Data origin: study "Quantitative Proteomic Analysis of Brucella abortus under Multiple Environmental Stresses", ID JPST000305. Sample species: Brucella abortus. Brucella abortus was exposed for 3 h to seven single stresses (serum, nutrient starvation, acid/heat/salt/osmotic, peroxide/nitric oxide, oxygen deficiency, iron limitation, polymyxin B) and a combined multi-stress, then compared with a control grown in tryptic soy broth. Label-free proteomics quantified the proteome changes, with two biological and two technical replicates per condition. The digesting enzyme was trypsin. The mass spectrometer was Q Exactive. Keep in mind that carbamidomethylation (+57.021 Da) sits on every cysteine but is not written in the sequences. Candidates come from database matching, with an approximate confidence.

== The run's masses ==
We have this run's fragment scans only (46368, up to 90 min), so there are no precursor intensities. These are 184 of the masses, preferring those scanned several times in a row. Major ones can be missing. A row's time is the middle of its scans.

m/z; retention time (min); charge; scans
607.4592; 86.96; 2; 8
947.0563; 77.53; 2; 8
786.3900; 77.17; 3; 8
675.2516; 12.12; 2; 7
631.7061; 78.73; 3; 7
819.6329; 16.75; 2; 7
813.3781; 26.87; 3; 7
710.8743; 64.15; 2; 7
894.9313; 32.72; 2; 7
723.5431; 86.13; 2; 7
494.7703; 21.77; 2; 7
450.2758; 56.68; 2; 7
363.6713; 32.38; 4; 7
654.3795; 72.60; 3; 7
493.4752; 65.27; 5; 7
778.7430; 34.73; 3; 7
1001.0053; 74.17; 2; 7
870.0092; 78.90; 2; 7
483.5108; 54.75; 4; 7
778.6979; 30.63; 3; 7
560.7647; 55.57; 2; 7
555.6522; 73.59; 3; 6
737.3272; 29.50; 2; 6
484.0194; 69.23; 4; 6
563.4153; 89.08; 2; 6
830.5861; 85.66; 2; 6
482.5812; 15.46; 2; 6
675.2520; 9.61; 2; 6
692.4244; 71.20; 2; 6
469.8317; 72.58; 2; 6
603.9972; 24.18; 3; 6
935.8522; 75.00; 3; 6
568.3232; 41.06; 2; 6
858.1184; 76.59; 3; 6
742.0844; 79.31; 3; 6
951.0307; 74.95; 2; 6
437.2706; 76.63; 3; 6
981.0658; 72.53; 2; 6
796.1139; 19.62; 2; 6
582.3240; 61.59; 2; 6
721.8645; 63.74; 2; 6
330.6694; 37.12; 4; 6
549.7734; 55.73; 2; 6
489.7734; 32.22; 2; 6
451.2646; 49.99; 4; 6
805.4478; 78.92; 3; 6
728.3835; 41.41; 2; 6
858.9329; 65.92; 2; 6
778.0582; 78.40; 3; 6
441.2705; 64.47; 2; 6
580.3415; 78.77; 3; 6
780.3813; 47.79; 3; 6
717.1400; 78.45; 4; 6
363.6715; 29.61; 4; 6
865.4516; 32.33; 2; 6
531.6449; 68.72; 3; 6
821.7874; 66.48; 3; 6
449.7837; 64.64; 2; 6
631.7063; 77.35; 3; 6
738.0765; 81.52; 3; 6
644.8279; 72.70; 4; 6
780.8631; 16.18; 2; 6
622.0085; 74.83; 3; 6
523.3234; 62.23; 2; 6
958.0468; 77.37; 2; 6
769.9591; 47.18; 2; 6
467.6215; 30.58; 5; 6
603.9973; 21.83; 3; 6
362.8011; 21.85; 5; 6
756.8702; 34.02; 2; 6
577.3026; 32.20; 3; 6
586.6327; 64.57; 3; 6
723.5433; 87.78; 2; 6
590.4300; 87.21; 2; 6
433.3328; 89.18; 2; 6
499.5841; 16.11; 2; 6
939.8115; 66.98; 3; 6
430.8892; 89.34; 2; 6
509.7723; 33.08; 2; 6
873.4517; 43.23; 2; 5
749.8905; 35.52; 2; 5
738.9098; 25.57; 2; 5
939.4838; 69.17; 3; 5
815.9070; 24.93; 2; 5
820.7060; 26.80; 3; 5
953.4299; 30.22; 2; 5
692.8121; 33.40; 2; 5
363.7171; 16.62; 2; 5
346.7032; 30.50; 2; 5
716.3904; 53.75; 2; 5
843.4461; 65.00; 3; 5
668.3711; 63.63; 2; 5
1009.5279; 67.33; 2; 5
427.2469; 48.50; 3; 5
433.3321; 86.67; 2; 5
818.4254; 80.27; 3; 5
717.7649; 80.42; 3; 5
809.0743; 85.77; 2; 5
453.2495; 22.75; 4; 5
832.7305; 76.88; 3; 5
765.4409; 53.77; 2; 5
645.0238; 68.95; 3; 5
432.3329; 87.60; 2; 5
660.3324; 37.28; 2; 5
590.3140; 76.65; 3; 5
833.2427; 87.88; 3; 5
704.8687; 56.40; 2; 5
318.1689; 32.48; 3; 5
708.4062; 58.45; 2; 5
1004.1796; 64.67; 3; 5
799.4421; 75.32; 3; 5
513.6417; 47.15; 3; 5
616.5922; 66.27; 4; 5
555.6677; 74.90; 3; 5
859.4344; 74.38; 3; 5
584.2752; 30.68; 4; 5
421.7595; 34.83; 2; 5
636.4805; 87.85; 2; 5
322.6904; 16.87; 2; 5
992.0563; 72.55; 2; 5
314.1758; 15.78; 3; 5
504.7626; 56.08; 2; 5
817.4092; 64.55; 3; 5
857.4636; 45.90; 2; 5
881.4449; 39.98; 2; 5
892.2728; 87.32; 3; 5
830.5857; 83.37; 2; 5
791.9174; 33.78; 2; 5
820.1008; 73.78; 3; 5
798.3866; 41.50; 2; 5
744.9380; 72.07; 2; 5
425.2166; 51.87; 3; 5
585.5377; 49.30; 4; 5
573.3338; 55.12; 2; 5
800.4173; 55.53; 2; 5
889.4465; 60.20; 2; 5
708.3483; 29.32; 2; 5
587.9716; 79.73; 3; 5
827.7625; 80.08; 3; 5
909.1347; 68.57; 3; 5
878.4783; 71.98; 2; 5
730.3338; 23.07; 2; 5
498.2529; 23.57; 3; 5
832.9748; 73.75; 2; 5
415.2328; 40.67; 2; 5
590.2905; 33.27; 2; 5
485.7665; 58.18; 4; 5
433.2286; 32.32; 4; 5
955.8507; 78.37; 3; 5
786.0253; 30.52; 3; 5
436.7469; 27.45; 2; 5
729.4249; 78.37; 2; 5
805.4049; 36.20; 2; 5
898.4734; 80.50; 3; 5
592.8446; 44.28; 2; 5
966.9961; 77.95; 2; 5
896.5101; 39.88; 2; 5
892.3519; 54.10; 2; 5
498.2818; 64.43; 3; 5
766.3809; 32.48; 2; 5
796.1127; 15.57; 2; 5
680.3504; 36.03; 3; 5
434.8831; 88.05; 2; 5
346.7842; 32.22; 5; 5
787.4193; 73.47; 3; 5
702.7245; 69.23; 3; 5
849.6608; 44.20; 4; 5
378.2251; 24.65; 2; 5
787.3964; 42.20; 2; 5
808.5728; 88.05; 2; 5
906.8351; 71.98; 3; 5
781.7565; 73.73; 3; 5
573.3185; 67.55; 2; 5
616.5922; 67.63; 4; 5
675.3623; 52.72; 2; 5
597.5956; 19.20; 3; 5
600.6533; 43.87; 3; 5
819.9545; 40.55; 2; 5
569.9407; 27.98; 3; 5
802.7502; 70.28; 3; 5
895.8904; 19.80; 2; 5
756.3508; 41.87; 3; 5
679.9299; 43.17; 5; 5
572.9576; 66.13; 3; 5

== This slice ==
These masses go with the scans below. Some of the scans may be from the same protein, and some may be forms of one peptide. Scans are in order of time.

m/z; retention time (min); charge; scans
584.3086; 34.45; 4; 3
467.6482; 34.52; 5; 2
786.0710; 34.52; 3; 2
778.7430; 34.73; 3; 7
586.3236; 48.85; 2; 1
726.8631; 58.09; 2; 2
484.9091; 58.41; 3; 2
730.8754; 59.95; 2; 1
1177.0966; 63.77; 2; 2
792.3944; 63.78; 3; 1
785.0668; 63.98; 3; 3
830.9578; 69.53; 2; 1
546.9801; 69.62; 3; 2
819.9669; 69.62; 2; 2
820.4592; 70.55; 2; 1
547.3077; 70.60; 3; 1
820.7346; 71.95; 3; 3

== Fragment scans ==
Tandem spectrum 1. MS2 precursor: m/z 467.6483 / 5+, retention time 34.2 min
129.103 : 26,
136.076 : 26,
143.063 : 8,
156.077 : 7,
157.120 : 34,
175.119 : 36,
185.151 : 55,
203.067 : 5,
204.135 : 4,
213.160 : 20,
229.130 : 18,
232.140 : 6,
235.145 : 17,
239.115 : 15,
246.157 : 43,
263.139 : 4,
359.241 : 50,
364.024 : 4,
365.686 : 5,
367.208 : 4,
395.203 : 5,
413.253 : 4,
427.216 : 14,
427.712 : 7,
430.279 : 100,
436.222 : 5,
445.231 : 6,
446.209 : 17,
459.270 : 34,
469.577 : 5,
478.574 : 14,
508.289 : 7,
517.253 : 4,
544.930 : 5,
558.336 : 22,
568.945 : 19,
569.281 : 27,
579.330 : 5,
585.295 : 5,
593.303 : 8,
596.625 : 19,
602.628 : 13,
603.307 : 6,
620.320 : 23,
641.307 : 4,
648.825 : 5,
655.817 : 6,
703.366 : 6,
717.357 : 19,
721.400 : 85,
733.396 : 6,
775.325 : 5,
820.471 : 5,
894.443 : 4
Likeliest peptide: GVTHIALTHGHGDHVGDTVAIAR
Est. probability: 99%
Source protein: UPF0173 metal-dependent hydrolase BruAb2_0628 (BruAb2_0628, Q577Z5)
Peak labels: y1 (175.119), y2 (246.157), y3 (359.241), y4 (430.279), b4 (395.203), b5 (508.289), b6 (579.330), b13^2+ (648.825), b14^2+ (717.357), b14^3+ (478.574), b17^3+ (568.945), b18^3+ (602.628), y2-17 (229.130), y4-17 (413.253), a2 (129.103), a4 (367.208), internal TH (239.115), b17^3+ 13C (569.281)

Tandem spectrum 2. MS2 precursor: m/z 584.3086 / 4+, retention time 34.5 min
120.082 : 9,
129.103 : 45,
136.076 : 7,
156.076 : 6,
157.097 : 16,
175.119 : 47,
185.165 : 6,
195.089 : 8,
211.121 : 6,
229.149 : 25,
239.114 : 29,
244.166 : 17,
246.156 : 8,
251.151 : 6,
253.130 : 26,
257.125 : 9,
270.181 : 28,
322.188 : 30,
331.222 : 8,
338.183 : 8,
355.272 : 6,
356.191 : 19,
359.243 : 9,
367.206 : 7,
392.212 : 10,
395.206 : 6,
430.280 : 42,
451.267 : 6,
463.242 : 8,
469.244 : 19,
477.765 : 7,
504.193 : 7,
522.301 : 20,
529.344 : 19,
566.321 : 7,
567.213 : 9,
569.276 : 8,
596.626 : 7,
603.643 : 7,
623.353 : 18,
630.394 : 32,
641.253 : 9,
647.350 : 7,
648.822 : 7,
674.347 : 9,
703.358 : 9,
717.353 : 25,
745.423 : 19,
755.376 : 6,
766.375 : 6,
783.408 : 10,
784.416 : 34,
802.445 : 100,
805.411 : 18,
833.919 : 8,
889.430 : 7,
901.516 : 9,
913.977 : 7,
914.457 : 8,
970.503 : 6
Same neutral mass as scan 1, at another charge and at about the same time. Recurring here: scan 1's b4, b13^2+, b14^2+, y1, y2, y3 and y4.
Likeliest peptide: GVTHIALTHGHGDHVGDTVAIAR
Est. probability: 99%
Source protein: UPF0173 metal-dependent hydrolase BruAb2_0628 (BruAb2_0628, Q577Z5)
Peak labels: y1 (175.119), y2 (246.156), y3 (359.243), y4 (430.280), y5 (529.344), y6 (630.394), y7 (745.423), y8 (802.445), y9 (901.516), y9^2+ (451.267), y13^2+ (674.347), y18^2+ (913.977), y19^2+ (970.503), y19^3+ (647.350), b2 (157.097), b4 (395.206), b13^2+ (648.822), b14^2+ (717.353), y8-18 (784.416), a2 (129.103), internal HG (195.089), internal TH-28 (211.121), internal TH (239.114), internal HI (251.151), internal HIA (322.188), internal VTH (338.183)

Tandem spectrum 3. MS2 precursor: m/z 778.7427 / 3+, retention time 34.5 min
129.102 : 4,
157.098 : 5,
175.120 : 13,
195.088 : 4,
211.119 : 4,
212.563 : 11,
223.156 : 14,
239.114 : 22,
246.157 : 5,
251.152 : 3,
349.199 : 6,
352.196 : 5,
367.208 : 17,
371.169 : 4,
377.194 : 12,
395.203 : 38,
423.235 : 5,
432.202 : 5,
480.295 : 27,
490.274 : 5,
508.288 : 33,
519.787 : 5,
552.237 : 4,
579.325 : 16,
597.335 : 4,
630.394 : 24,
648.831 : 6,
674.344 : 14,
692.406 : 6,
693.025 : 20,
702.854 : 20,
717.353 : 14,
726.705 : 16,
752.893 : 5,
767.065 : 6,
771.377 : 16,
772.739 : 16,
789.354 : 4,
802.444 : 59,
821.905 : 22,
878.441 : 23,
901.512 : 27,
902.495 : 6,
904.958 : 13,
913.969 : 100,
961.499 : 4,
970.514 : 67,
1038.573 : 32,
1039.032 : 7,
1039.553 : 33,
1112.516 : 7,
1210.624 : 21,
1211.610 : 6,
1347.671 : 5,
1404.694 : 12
The same neutral mass as scan 2, in a different charge state and at about the same time. Recurring here: that scan's y1, y2, y6, y8, y9, y13^2+, y18^2+ and y19^2+.
Likeliest peptide: GVTHIALTHGHGDHVGDTVAIAR
Est. probability: 99%
Source protein: UPF0173 metal-dependent hydrolase BruAb2_0628 (BruAb2_0628, Q577Z5)
Peak labels: y1 (175.120), y2 (246.157), y6 (630.394), y8 (802.444), y9 (901.512), y10 (1038.573), y10^2+ (519.787), y12 (1210.624), y13 (1347.671), y13^2+ (674.344), y14 (1404.694), y14^2+ (702.854), y15^2+ (771.377), y16^2+ (821.905), y17^2+ (878.441), y18^2+ (913.969), y19^2+ (970.514), y20^2+ (1039.032), y20^3+ (693.025), y21^3+ (726.705), b2 (157.098), b4 (395.203), b5 (508.288), b6 (579.325), b7 (692.406), b13^2+ (648.831), b14^2+ (717.353), y18-18^2+ (904.958), y19-18^2+ (961.499), b4-18 (377.194), b5-18 (490.274), a2 (129.102), a4 (367.208), a5 (480.295), precursor-18^3+ (772.739), internal HG (195.088), internal TH-28 (211.119), internal HI-28 (223.156), internal TH (239.114), internal HI (251.152), internal THI (352.196), internal THIA (423.235)

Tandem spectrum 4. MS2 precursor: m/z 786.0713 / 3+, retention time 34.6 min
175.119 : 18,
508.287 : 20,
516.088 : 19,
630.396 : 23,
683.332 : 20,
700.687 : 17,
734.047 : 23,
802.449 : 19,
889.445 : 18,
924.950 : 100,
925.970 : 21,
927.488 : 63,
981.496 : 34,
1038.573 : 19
Likeliest peptide: GVTHIALTHGHGDHVGDTVAIAR plus a sodium ion in place of a proton (+21.982 Da), site not determined
Est. probability: 40%
Source protein: UPF0173 metal-dependent hydrolase BruAb2_0628 (BruAb2_0628, Q577Z5), if the peptide is right
Peak labels: y1 (175.119), y6 (630.396), y8 (802.449), y10 (1038.573), y17^2+ (889.445), y18^2+ (924.950), y19^2+ (981.496), b5 (508.287)

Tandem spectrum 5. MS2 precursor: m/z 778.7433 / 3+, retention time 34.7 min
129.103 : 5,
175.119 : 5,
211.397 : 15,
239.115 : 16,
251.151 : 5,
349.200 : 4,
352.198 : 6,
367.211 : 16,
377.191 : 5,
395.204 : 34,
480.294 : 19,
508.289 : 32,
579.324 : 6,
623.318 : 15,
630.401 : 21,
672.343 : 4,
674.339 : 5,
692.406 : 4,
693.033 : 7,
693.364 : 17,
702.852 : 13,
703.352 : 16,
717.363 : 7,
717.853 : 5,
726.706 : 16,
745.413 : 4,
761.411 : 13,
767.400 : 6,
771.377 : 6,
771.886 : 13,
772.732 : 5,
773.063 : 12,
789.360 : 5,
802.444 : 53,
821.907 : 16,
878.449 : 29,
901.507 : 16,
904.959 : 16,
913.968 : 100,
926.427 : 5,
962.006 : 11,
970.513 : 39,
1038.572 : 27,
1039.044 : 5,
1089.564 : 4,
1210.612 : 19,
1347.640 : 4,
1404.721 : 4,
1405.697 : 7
The same precursor as scan 3 and at about the same time. Recurring here: scan 3's y15^2+, y16^2+, y17^2+, y18^2+, y19^2+, y20^2+, y20^3+ and y21^3+.
Likeliest peptide: GVTHIALTHGHGDHVGDTVAIAR
Est. probability: 99%
Source protein: UPF0173 metal-dependent hydrolase BruAb2_0628 (BruAb2_0628, Q577Z5)
Peak labels: y1 (175.119), y6 (630.401), y7 (745.413), y8 (802.444), y9 (901.507), y10 (1038.572), y12 (1210.612), y13^2+ (674.339), y14 (1404.721), y14^2+ (702.852), y15^2+ (771.377), y16^2+ (821.907), y17^2+ (878.449), y18^2+ (913.968), y19^2+ (970.513), y20^2+ (1039.044), y20^3+ (693.033), y21^2+ (1089.564), y21^3+ (726.706), b4 (395.204), b5 (508.289), b6 (579.324), b7 (692.406), b14^2+ (717.363), y18-18^2+ (904.959), y19-17^2+ (962.006), b4-18 (377.191), a2 (129.103), a4 (367.211), a5 (480.294), precursor-18^3+ (772.732), precursor-17^3+ (773.063), internal TH (239.115), internal HI (251.151), internal THI (352.198), y20^3+ 13C (693.364), y14^2+ 13C (703.352)

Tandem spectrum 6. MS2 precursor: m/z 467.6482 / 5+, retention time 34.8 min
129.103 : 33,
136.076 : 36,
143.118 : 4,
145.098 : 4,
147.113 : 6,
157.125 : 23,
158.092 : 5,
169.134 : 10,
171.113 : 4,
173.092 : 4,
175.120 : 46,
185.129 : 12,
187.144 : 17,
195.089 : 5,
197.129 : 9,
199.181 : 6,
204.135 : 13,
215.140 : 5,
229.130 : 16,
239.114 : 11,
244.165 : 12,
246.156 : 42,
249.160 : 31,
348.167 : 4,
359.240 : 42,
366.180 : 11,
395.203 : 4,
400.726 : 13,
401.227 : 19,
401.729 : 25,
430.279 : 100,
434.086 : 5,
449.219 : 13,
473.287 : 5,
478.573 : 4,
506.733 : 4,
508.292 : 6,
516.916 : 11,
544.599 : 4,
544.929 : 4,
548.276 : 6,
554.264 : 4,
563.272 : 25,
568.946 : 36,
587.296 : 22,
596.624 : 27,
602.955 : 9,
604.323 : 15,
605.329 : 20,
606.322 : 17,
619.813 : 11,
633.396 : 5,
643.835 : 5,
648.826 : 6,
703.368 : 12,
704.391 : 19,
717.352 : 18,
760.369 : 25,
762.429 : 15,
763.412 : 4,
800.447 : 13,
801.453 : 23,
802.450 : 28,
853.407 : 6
The same precursor as scan 1. Shared peaks include that scan's b13^2+, b14^2+, b14^3+, b17^3+, y1, y2, y3 and y4.
Likeliest peptide: GVTHIALTHGHGDHVGDTVAIAR
Est. probability: 99%
Source protein: UPF0173 metal-dependent hydrolase BruAb2_0628 (BruAb2_0628, Q577Z5)
Peak labels: y1 (175.120), y2 (246.156), y3 (359.240), y4 (430.279), y8 (802.450), y8^2+ (401.729), y16^3+ (548.276), b4 (395.203), b5 (508.292), b13^2+ (648.826), b14^2+ (717.352), b14^3+ (478.573), b17^3+ (568.946), y1-17 (158.092), y2-17 (229.130), a2 (129.103), internal VA-28 (143.118), internal VA (171.113), internal IA (185.129), internal LT-28 (187.144), internal HG (195.089), internal LT-18 (197.129), internal LT (215.140), internal TH (239.114)

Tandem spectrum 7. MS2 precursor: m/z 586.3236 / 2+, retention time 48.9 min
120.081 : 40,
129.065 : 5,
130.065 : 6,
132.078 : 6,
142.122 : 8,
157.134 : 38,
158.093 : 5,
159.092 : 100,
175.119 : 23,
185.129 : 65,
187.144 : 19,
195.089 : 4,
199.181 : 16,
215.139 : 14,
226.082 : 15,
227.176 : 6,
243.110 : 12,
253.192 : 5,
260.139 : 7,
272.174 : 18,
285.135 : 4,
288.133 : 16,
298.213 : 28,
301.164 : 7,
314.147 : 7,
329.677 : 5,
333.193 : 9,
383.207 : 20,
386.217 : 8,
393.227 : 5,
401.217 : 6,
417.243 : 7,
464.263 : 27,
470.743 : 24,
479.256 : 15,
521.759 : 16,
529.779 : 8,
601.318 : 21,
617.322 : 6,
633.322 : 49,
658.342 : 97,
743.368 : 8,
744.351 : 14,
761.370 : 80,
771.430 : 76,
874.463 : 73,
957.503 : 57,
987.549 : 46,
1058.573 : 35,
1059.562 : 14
Likeliest peptide: ITWLGHAAFR
Est. probability: 99%
Source protein: UPF0173 metal-dependent hydrolase BruAb2_0628 (BruAb2_0628, Q577Z5)
Peak labels: y1 (175.119), y3 (393.227), y4 (464.263), y5 (601.318), y5^2+ (301.164), y6 (658.342), y6^2+ (329.677), y7 (771.430), y7^2+ (386.217), y8 (957.503), y8^2+ (479.256), y9^2+ (529.779), b2 (215.139), b3 (401.217), y1-17 (158.093), y8-17^2+ (470.743), b3-18 (383.207), a2 (187.144), internal GH (195.089), internal TW-28 (260.139), internal TW (288.133), Imm-F (120.081), Imm-W (159.092)
Likely also present: IALLQSEIER, 2+, precursor 586.34. Ions: b2 (185.129), b3 (298.213), y3 (417.243), y5 (633.322), y7 (874.463), y8 (987.549)

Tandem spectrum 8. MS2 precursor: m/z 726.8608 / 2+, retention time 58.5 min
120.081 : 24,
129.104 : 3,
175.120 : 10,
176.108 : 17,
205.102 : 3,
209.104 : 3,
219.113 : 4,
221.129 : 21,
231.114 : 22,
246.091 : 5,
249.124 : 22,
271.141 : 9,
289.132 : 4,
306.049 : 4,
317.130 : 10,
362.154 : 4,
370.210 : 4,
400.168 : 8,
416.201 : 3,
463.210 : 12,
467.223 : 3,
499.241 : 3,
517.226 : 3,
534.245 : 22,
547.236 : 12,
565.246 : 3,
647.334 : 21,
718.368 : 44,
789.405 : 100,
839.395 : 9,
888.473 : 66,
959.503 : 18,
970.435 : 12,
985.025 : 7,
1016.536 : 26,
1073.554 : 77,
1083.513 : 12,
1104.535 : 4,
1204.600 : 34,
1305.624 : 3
Likeliest peptide: FTMGGAVAALACQR
Est. probability: 99%
Source protein: UPF0173 metal-dependent hydrolase BruAb2_0628 (BruAb2_0628, Q577Z5)
Peak labels: y1 (175.120), y3 (463.210), y4 (534.245), y5 (647.334), y6 (718.368), y7 (789.405), y8 (888.473), y9 (959.503), y10 (1016.536), y11 (1073.554), y12 (1204.600), b2 (249.124), b6 (565.246), y4-17 (517.226), b2-18 (231.114), b3-18 (362.154), b6-18 (547.236), a2 (221.129), internal MGG (246.091), internal MGGA (317.130), internal ALAC (416.201), Imm-F (120.081)

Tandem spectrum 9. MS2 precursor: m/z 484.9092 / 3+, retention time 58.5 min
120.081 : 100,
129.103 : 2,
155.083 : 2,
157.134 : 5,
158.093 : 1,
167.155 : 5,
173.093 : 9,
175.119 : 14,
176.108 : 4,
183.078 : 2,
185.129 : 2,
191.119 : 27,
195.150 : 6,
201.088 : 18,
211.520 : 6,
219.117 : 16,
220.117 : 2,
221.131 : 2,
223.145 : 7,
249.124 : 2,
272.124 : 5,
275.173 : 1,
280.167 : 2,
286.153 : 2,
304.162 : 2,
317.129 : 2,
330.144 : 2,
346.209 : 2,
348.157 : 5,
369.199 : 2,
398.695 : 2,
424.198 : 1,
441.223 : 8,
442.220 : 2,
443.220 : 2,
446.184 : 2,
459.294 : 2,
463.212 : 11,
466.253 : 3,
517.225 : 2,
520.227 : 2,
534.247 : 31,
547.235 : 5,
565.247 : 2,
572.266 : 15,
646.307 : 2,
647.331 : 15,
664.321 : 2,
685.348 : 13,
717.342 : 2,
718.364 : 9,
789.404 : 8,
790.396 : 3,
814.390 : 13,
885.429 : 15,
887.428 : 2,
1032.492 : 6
Same neutral mass as scan 8, in a different charge state and at about the same time. Shared peaks include that scan's b2, b6, y1, y3, y4, y5, y6 and y7.
Likeliest peptide: FTMGGAVAALACQR
Est. probability: 99%
Source protein: UPF0173 metal-dependent hydrolase BruAb2_0628 (BruAb2_0628, Q577Z5)
Peak labels: y1 (175.119), y3 (463.212), y4 (534.247), y5 (647.331), y6 (718.364), y7 (789.404), b2 (249.124), b6 (565.247), b7 (664.321), y1-17 (158.093), y2-17 (286.153), y3-17 (446.184), y4-17 (517.225), b6-18 (547.235), b7-18 (646.307), b8-18 (717.342), a2 (221.131), internal AL-28 (157.134), internal AL (185.129), internal MGGA (317.129), Imm-F (120.081)
Likely also present: FAEAFAELMHER, 3+, precursor 484.23. Ions: y2 (304.162), b3 (348.157), y3 (441.223), y4 (572.266), y5 (685.348), y6 (814.390), y7 (885.429), y8 (1032.492)

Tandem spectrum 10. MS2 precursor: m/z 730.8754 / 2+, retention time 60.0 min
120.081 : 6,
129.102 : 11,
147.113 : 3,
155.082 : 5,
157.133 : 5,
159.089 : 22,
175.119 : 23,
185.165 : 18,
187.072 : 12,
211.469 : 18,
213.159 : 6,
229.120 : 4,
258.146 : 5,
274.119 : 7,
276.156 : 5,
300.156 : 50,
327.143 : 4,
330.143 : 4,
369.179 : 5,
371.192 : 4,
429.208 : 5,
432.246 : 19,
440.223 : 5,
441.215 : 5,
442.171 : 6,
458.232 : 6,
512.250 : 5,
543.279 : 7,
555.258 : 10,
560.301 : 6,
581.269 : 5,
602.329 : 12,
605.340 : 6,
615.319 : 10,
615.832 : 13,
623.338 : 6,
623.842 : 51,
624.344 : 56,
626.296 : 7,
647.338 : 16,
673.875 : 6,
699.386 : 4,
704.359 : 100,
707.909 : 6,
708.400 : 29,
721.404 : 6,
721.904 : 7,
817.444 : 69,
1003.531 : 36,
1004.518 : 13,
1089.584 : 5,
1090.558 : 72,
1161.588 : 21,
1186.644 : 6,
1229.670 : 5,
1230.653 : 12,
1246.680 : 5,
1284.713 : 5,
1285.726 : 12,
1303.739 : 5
Likeliest peptide: ADLASWLGSQGVEK
Est. probability: 99%
Source protein: UPF0173 metal-dependent hydrolase BruAb2_0628 (BruAb2_0628, Q577Z5)
Peak labels: y1 (147.113), y2 (276.156), y4 (432.246), y5 (560.301), y6 (647.338), y7 (704.359), y8 (817.444), y9 (1003.531), y10 (1090.558), y11 (1161.588), b2 (187.072), b3 (300.156), b4 (371.192), y1-18 (129.102), y2-18 (258.146), y5-17 (543.279), b6-18 (626.296), internal DL (229.120), internal SW (274.119), internal GSQG (330.143), Imm-W (159.089)

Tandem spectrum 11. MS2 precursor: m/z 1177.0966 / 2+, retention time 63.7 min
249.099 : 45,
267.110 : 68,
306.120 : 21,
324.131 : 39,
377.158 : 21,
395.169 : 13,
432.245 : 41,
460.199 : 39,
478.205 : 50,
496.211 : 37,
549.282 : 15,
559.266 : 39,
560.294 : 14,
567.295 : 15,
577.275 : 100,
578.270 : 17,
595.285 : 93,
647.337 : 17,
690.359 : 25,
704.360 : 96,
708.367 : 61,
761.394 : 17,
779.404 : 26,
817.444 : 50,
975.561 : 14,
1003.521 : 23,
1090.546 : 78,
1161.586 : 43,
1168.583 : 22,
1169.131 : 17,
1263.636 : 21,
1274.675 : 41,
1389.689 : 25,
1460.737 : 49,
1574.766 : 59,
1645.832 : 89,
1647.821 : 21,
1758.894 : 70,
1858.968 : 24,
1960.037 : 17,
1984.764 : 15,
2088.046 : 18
Against scan 10, this peptide measures about 892.44 Da heavier. Shared peaks include that scan's y4, y5, y6, y7, y8, y9, y10 and y11. Shifted by that mass: scan 10's b4 to 1263.636 (b13 here).
Likeliest peptide: EHGATVIANADLASWLGSQGVEK
Est. probability: 99%
Source protein: UPF0173 metal-dependent hydrolase BruAb2_0628 (BruAb2_0628, Q577Z5)
Peak labels: y4 (432.245), y5 (560.294), y6 (647.337), y7 (704.360), y8 (817.444), y9 (1003.521), y10 (1090.546), y11 (1161.586), y12 (1274.675), y13 (1389.689), y14 (1460.737), y15 (1574.766), y16 (1645.832), y17 (1758.894), b2 (267.110), b3 (324.131), b4 (395.169), b5 (496.211), b6 (595.285), b7 (708.367), b8 (779.404), b13 (1263.636), b2-18 (249.099), b3-18 (306.120), b4-18 (377.158), b5-18 (478.205), b6-18 (577.275), b7-18 (690.359), b8-18 (761.394), precursor-17^2+ (1168.583)

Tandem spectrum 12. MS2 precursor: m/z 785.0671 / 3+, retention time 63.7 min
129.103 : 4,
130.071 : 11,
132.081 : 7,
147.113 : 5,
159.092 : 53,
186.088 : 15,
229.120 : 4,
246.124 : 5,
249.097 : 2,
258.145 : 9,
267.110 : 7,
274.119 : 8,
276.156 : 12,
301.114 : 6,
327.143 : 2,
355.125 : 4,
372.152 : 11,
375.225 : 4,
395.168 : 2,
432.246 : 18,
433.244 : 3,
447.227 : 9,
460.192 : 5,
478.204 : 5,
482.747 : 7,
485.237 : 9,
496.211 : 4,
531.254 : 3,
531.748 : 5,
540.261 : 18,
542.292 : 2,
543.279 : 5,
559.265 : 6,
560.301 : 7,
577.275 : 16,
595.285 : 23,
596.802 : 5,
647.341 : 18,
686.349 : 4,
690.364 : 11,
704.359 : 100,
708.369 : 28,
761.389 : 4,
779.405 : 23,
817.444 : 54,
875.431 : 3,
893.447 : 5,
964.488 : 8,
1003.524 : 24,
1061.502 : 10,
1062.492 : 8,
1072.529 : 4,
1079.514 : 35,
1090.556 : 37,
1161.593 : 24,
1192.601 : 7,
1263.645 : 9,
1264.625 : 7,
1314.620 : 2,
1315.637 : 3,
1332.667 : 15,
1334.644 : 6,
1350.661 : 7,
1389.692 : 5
The same neutral mass as scan 11, at another charge and at about the same time. Recurring here: that scan's y5, y6, y7, y8, y9, y10, y11 and y13.
Likeliest peptide: EHGATVIANADLASWLGSQGVEK
Est. probability: 99%
Source protein: UPF0173 metal-dependent hydrolase BruAb2_0628 (BruAb2_0628, Q577Z5)
Peak labels: y1 (147.113), y2 (276.156), y3 (375.225), y4 (432.246), y5 (560.301), y6 (647.341), y7 (704.359), y8 (817.444), y9 (1003.524), y10 (1090.556), y11 (1161.593), y13 (1389.692), b2 (267.110), b4 (395.168), b5 (496.211), b6 (595.285), b7 (708.369), b8 (779.405), b9 (893.447), b9^2+ (447.227), b10 (964.488), b10^2+ (482.747), b11 (1079.514), b11^2+ (540.261), b12 (1192.601), b12^2+ (596.802), b13 (1263.645), b14 (1350.661), y1-18 (129.103), y2-18 (258.145), y5-18 (542.292), y5-17 (543.279), y7-18 (686.349), b2-18 (249.097), b5-18 (478.204), b6-18 (577.275), b7-18 (690.364), b8-18 (761.389), b9-18 (875.431), b11-18 (1061.502), b11-17 (1062.492), b11-18^2+ (531.254), b11-17^2+ (531.748), b14-18 (1332.667), internal AN (186.088), internal DL (229.120), internal SW-28 (246.124), internal SW (274.119), internal NAD (301.114), internal ANAD (372.152), Imm-W (159.092)

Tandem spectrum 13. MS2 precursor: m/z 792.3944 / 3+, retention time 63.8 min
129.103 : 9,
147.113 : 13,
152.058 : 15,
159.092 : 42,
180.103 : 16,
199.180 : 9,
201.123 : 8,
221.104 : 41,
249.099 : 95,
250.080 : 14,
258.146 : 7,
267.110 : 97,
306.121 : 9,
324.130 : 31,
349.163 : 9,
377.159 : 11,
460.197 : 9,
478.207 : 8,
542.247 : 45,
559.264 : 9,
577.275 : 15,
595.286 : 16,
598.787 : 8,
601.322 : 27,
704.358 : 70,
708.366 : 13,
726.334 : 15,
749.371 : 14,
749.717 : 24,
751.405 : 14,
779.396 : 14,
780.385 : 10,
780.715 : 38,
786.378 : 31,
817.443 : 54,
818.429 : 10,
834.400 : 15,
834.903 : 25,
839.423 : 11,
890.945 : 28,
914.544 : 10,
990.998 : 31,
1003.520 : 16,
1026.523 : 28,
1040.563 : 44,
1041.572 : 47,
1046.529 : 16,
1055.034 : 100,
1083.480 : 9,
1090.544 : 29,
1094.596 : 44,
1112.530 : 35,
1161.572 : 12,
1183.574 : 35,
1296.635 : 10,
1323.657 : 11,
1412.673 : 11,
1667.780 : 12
Relative to scan 12, the neutral mass is about 21.98 Da heavier. Recurring here: that scan's b7, b8, y1, y7, y8, y9, y10 and y11.
Likeliest peptide: EHGATVIANADLASWLGSQGVEK with a sodium ion in place of a proton (+21.982 Da) (unlocalised)
Est. probability: 90%
Source protein: UPF0173 metal-dependent hydrolase BruAb2_0628 (BruAb2_0628, Q577Z5)
Peak labels: y1 (147.113), y7 (704.358), y8 (817.443), y9 (1003.520), y10 (1090.544), y11 (1161.572), y16 (1667.780), y16^2+ (834.400), y17^2+ (890.945), y19^2+ (990.998), y20^2+ (1026.523), y21^2+ (1055.034), y22^3+ (749.371), b2 (267.110), b3 (324.130), b6 (595.286), b7 (708.366), b8 (779.396), y1-18 (129.103), y2-18 (258.146), y21-17^2+ (1046.529), b2-18 (249.099), b3-18 (306.121), b4-18 (377.159), b5-18 (478.207), b6-18 (577.275), b11-18 (1083.480), b11-18^2+ (542.247), b12-18^2+ (598.787), a8 (751.405), precursor-18^3+ (786.378), internal TV (201.123), Imm-W (159.092), y16^2+ 13C (834.903)

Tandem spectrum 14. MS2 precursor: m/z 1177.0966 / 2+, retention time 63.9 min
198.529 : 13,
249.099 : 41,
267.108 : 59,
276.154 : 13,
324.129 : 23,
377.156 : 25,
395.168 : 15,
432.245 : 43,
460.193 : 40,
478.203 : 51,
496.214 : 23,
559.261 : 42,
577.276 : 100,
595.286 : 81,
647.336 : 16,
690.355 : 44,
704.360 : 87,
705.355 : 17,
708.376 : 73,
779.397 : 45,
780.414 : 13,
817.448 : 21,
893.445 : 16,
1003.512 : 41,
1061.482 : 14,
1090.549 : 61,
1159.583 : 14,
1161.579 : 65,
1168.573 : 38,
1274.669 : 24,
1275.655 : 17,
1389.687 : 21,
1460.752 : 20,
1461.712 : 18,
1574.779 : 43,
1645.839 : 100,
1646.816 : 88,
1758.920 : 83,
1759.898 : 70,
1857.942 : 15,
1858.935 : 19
The same precursor as scan 11 and at about the same time. Shared peaks include that scan's y10, y11, y12, y13, y14, y15, y16 and y17.
Likeliest peptide: EHGATVIANADLASWLGSQGVEK
Est. probability: 99%
Source protein: UPF0173 metal-dependent hydrolase BruAb2_0628 (BruAb2_0628, Q577Z5)
Peak labels: y2 (276.154), y4 (432.245), y6 (647.336), y7 (704.360), y8 (817.448), y9 (1003.512), y10 (1090.549), y11 (1161.579), y12 (1274.669), y13 (1389.687), y14 (1460.752), y15 (1574.779), y16 (1645.839), y17 (1758.920), y18 (1857.942), b2 (267.108), b3 (324.129), b4 (395.168), b5 (496.214), b6 (595.286), b7 (708.376), b8 (779.397), b9 (893.445), b2-18 (249.099), b4-18 (377.156), b5-18 (478.203), b6-18 (577.276), b7-18 (690.355), b11-18 (1061.482), precursor-17^2+ (1168.573), y18 13C (1858.935)

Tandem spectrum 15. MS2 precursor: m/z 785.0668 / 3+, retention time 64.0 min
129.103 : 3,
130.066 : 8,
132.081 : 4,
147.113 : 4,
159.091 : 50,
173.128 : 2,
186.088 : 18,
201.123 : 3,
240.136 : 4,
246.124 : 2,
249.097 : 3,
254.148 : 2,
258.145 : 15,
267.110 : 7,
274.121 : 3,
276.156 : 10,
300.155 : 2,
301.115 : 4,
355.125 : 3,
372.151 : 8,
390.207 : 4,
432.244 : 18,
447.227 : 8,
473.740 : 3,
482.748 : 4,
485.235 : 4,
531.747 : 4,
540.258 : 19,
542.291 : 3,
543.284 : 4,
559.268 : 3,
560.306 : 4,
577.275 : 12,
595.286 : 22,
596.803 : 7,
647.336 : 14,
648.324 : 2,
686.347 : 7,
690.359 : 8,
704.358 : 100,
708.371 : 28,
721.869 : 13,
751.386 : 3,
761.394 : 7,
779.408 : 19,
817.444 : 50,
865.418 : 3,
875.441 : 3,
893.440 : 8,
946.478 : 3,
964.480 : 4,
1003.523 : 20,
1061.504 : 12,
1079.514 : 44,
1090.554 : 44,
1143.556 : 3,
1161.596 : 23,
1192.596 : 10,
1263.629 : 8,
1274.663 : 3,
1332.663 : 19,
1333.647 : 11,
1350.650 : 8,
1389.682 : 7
Same neutral mass as scan 11, in a different charge state and at about the same time. The peaks in common include that scan's y6, y7, y8, y9, y10, y11, y12 and y13.
Likeliest peptide: EHGATVIANADLASWLGSQGVEK
Est. probability: 99%
Source protein: UPF0173 metal-dependent hydrolase BruAb2_0628 (BruAb2_0628, Q577Z5)
Peak labels: y1 (147.113), y2 (276.156), y4 (432.244), y5 (560.306), y6 (647.336), y7 (704.358), y8 (817.444), y9 (1003.523), y10 (1090.554), y11 (1161.596), y12 (1274.663), y13 (1389.682), b2 (267.110), b6 (595.286), b7 (708.371), b8 (779.408), b8^2+ (390.207), b9 (893.440), b9^2+ (447.227), b10 (964.480), b10^2+ (482.748), b11 (1079.514), b11^2+ (540.258), b12 (1192.596), b12^2+ (596.803), b13 (1263.629), b14 (1350.650), y1-18 (129.103), y2-18 (258.145), y2-17^2+ (130.066), y5-18 (542.291), y5-17 (543.284), y7-18 (686.347), y14-18^2+ (721.869), b2-18 (249.097), b6-18 (577.275), b7-18 (690.359), b8-18 (761.394), b9-18 (875.441), b10-18 (946.478), b10-18^2+ (473.740), b11-18 (1061.504), b11-17^2+ (531.747), b14-18 (1332.663), b14-17 (1333.647), internal TV-28 (173.128), internal AN (186.088), internal TV (201.123), internal SW-28 (246.124), internal SW (274.121), internal ADL (300.155), internal NAD (301.115), internal ANAD (372.151), Imm-W (159.091)

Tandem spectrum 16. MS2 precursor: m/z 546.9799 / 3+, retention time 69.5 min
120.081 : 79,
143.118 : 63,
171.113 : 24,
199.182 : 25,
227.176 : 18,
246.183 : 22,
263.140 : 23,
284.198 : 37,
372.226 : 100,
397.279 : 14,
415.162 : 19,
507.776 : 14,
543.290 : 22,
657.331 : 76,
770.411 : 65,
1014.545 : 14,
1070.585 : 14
Likeliest peptide: AVILIDPFLNGNPGAK
Est. probability: 99%
Source protein: UPF0173 metal-dependent hydrolase BruAb2_0628 (BruAb2_0628, Q577Z5)
Peak labels: y4 (372.226), y6 (543.290), y7 (657.331), y8 (770.411), y10 (1014.545), y10^2+ (507.776), b2 (171.113), b3 (284.198), b4 (397.279), a2 (143.118), internal IL-28 (199.182), internal IL (227.176), Imm-F (120.081)

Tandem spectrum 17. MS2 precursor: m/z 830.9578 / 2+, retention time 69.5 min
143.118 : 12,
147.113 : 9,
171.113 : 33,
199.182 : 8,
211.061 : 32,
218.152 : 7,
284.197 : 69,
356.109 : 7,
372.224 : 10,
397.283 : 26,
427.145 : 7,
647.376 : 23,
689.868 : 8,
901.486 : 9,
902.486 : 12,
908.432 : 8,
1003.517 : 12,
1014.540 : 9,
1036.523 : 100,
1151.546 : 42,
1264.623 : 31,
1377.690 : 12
Against scan 16, the neutral mass is about 21.98 Da heavier. Shared peaks include that scan's b2, b3, b4, y4 and y10.
Likeliest peptide: AVILIDPFLNGNPGAK and a sodium ion in place of a proton (+21.982 Da), position not fixed by the fragments
Est. probability: 90%
Source protein: UPF0173 metal-dependent hydrolase BruAb2_0628 (BruAb2_0628, Q577Z5)
Peak labels: y1 (147.113), y2 (218.152), y4 (372.224), y10 (1014.540), y11 (1151.546), y12 (1264.623), b2 (171.113), b3 (284.197), b4 (397.283), b6 (647.376), a2 (143.118)

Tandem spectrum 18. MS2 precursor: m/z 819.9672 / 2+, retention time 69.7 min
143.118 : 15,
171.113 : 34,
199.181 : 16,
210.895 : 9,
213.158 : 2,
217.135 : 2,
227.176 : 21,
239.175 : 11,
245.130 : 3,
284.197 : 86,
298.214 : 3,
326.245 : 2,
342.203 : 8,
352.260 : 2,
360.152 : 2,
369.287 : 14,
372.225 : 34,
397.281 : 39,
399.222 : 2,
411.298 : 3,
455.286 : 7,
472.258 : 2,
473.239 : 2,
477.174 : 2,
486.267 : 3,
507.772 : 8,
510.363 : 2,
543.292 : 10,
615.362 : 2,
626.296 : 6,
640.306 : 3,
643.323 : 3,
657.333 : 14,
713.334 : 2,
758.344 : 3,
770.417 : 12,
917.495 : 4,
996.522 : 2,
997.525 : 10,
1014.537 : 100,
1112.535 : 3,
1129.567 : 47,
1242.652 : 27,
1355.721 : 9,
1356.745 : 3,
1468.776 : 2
Same neutral mass as scan 16, in a different charge state and at about the same time. The peaks in common include that scan's b3, b4, y4, y6, y7, y8, y10 and y10^2+.
Likeliest peptide: AVILIDPFLNGNPGAK
Est. probability: 99%
Source protein: UPF0173 metal-dependent hydrolase BruAb2_0628 (BruAb2_0628, Q577Z5)
Peak labels: y4 (372.225), y5 (486.267), y6 (543.292), y7 (657.333), y8 (770.417), y10 (1014.537), y10^2+ (507.772), y11 (1129.567), y12 (1242.652), b2 (171.113), b3 (284.197), b4 (397.281), b5 (510.363), y7-17 (640.306), y11-17 (1112.535), a2 (143.118), a4 (369.287), internal IL-28 (199.181), internal VI (213.158), internal PF-28 (217.135), internal IL (227.176), internal PF (245.130), internal VIL (326.245), internal LID (342.203), internal ILID (455.286), internal PFLN (472.258), internal IDPF (473.239), internal PFLNGN (643.323)

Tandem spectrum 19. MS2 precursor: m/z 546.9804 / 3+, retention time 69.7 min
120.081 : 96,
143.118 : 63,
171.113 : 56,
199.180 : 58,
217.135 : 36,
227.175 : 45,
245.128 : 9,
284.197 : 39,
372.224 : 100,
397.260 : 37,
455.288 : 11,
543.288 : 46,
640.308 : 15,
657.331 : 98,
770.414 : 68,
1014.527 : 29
Same neutral mass as scan 18, at another charge and at about the same time. Recurring here: that scan's b2, b3, y4, y6, y7, y8 and y10.
Likeliest peptide: AVILIDPFLNGNPGAK
Est. probability: 90%
Source protein: UPF0173 metal-dependent hydrolase BruAb2_0628 (BruAb2_0628, Q577Z5)
Peak labels: y4 (372.224), y6 (543.288), y7 (657.331), y8 (770.414), y10 (1014.527), b2 (171.113), b3 (284.197), y7-17 (640.308), a2 (143.118), internal IL-28 (199.180), internal PF-28 (217.135), internal IL (227.175), internal PF (245.128), internal ILID (455.288), Imm-F (120.081)

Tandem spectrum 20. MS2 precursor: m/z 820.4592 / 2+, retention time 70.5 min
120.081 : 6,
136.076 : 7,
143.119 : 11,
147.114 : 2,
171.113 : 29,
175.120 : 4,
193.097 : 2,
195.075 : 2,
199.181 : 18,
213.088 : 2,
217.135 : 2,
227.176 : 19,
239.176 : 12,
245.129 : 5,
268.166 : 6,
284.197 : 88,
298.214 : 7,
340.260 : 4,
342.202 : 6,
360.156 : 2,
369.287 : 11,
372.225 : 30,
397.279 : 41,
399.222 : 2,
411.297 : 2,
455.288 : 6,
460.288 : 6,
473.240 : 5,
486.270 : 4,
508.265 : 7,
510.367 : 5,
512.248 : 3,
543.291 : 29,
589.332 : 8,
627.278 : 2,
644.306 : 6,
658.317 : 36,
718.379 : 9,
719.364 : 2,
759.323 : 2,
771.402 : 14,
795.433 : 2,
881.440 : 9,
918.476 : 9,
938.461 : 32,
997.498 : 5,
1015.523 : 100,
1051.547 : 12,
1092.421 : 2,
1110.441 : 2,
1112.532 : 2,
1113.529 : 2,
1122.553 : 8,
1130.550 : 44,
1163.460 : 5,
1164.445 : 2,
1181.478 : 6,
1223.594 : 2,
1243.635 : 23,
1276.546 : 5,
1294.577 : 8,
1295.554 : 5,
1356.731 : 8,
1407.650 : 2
Against scan 18, the neutral mass is about 0.98 Da heavier. The peaks in common include scan 18's b2, b3, b4, b5, y4, y5 and y6. Moved by the same mass, divided by the ion's charge: scan 18's y7 to 658.317, y8 to 771.402, y10 to 1015.523, y10^2+ to 508.265, y11 to 1130.550.
Likeliest peptide: AVILIDPFLN(deam)GNPGAK
Est. probability: 99%
Source protein: UPF0173 metal-dependent hydrolase BruAb2_0628 (BruAb2_0628, Q577Z5)
Peak labels: y1 (147.114), y4 (372.225), y5 (486.270), y6 (543.291), y7 (658.317), y8 (771.402), y9 (918.476), y10 (1015.523), y10^2+ (508.265), y11 (1130.550), y12 (1243.635), y13 (1356.731), b2 (171.113), b3 (284.197), b4 (397.279), b5 (510.367), y11-18 (1112.532), y11-17 (1113.529), a2 (143.119), a4 (369.287), internal IL-28 (199.181), internal DP (213.088), internal PF-28 (217.135), internal IL (227.176), internal PF (245.129), internal ILI (340.260), internal LID (342.202), internal DPF (360.156), internal ILID (455.288), internal IDPF (473.240), internal PFLN(deam)GN (644.306), Imm-F (120.081)

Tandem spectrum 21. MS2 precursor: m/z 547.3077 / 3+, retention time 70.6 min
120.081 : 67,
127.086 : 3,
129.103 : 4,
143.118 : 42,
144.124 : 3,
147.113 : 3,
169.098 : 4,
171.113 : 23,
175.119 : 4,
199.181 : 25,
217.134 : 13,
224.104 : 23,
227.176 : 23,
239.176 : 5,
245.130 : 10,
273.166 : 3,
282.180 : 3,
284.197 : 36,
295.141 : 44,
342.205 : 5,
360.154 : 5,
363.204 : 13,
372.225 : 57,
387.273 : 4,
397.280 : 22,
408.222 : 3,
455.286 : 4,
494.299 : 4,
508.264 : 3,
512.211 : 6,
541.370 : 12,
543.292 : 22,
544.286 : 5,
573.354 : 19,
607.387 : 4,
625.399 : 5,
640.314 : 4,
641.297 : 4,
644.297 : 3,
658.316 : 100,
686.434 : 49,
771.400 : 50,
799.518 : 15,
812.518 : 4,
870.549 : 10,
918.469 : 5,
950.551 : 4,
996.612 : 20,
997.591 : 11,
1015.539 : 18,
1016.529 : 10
The same neutral mass as scan 20, at another charge and at about the same time. The peaks in common include that scan's b4, y1, y4, y6, y7, y8, y9 and y10^2+.
Likeliest peptide: AVILIDPFLN(deam)GNPGAK
Est. probability: 98%
Source protein: UPF0173 metal-dependent hydrolase BruAb2_0628 (BruAb2_0628, Q577Z5)
Peak labels: y1 (147.113), y4 (372.225), y6 (543.292), y7 (658.316), y8 (771.400), y9 (918.469), y10^2+ (508.264), b2 (171.113), b3 (284.197), b4 (397.280), b6 (625.399), y1-18 (129.103), y7-17 (641.297), b6-18 (607.387), a2 (143.118), internal IL-28 (199.181), internal PF-28 (217.134), internal IL (227.176), internal PF (245.130), internal LID (342.205), internal DPF (360.154), internal ILID (455.286), Imm-F (120.081), a2 13C (144.124)

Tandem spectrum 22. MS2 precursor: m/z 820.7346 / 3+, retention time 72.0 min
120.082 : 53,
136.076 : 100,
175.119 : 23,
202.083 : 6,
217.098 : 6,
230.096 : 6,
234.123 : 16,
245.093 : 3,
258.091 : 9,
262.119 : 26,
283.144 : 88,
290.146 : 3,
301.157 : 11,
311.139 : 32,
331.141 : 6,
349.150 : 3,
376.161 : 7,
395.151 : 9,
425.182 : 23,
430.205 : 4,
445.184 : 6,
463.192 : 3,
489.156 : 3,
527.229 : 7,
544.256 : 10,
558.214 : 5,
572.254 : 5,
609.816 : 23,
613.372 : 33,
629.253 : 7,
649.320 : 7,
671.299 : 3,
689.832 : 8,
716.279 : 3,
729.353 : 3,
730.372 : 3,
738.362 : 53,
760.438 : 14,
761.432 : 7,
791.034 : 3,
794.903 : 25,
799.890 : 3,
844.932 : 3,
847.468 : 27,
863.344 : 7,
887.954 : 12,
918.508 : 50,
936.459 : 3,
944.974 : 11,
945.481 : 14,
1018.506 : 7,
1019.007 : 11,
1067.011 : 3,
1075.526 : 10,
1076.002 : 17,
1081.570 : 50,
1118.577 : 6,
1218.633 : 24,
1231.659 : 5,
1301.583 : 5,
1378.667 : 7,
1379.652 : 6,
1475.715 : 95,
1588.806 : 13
Likeliest peptide: YFNFNSVLPCHYASFPIIDR
Est. probability: 99%
Source protein: UPF0173 metal-dependent hydrolase BruAb2_0628 (BruAb2_0628, Q577Z5)
Peak labels: y1 (175.119), y2 (290.146), y5 (613.372), y6 (760.438), y7 (847.468), y8 (918.508), y9 (1081.570), y10 (1218.633), y10^2+ (609.816), y11 (1378.667), y11^2+ (689.832), y12 (1475.715), y12^2+ (738.362), y13 (1588.806), y13^2+ (794.903), y15^2+ (887.954), y16^2+ (944.974), y17^2+ (1018.506), y18^2+ (1075.526), b2 (311.139), b3 (425.182), b4 (572.254), y12-18^2+ (729.353), y16-17^2+ (936.459), y18-17^2+ (1067.011), a2 (283.144), a4 (544.256), internal NS (202.083), internal PC-28 (230.096), internal FN-28 (234.123), internal PC (258.091), internal FN (262.119), internal FNS-18 (331.141), internal FNS (349.150), internal NFN (376.161), internal PCH (395.151), internal NFNS (463.192), internal PCHY (558.214), internal PCHYA (629.253), internal PCHYAS (716.279), Imm-F (120.082), Imm-Y (136.076), y16^2+ 13C (945.481), y17^2+ 13C (1019.007)

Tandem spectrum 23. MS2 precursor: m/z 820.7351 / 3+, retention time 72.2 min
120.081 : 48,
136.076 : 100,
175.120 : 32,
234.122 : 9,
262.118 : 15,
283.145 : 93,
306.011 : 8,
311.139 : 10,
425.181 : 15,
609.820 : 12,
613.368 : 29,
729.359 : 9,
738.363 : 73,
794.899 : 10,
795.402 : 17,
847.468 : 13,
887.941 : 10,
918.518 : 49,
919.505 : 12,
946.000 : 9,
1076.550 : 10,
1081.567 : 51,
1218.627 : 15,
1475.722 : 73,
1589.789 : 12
The same precursor as scan 22 and at about the same time. The peaks in common include that scan's y8, y9, y10, y10^2+, y12, y12^2+, y13^2+ and y15^2+.
Likeliest peptide: YFNFNSVLPCHYASFPIIDR
Est. probability: 99%
Source protein: UPF0173 metal-dependent hydrolase BruAb2_0628 (BruAb2_0628, Q577Z5)
Peak labels: y1 (175.120), y5 (613.368), y7 (847.468), y8 (918.518), y9 (1081.567), y10 (1218.627), y10^2+ (609.820), y12 (1475.722), y12^2+ (738.363), y13^2+ (794.899), y15^2+ (887.941), b2 (311.139), b3 (425.181), y12-18^2+ (729.359), a2 (283.145), internal FN-28 (234.122), internal FN (262.118), Imm-F (120.081), Imm-Y (136.076), y13^2+ 13C (795.402)

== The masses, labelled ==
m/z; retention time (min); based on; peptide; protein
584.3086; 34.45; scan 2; GVTHIALTHGHGDHVGDTVAIAR; BruAb2_0628
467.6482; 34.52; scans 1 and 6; GVTHIALTHGHGDHVGDTVAIAR; BruAb2_0628
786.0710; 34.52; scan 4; GVTHIALTHGHGDHVGDTVAIAR with a sodium ion in place of a proton (+21.982 Da) (unlocalised) (only a guess); BruAb2_0628, if the peptide is right
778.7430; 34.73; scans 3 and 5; GVTHIALTHGHGDHVGDTVAIAR; BruAb2_0628
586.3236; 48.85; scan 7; ITWLGHAAFR; BruAb2_0628
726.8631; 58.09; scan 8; FTMGGAVAALACQR; BruAb2_0628
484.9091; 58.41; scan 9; FTMGGAVAALACQR; BruAb2_0628
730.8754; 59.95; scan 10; ADLASWLGSQGVEK; BruAb2_0628
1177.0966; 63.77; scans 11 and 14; EHGATVIANADLASWLGSQGVEK; BruAb2_0628
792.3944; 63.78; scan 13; EHGATVIANADLASWLGSQGVEK, carrying a sodium ion in place of a proton (+21.982 Da) at an undetermined site; BruAb2_0628
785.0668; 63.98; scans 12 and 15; EHGATVIANADLASWLGSQGVEK; BruAb2_0628
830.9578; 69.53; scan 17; AVILIDPFLNGNPGAK, carrying a sodium ion in place of a proton (+21.982 Da) at an undetermined site; BruAb2_0628
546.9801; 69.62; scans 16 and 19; AVILIDPFLNGNPGAK; BruAb2_0628
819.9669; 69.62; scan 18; AVILIDPFLNGNPGAK; BruAb2_0628
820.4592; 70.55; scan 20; AVILIDPFLN(deam)GNPGAK; BruAb2_0628
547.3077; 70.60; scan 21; AVILIDPFLN(deam)GNPGAK; BruAb2_0628
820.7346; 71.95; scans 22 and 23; YFNFNSVLPCHYASFPIIDR; BruAb2_0628

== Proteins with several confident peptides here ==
- Scans 1, 2, 3, 5, 6, 7, 8, 9, 10, 11, 12, 13, 14, 15, 16, 17, 18, 19, 20, 21, 22 and 23: 7 peptides of UPF0173 metal-dependent hydrolase BruAb2_0628 (BruAb2_0628, Q577Z5). These scans cover residues 3-12, 18-33, 43-88 and 174-207 of its 237 residues. Scan 4 may belong here too.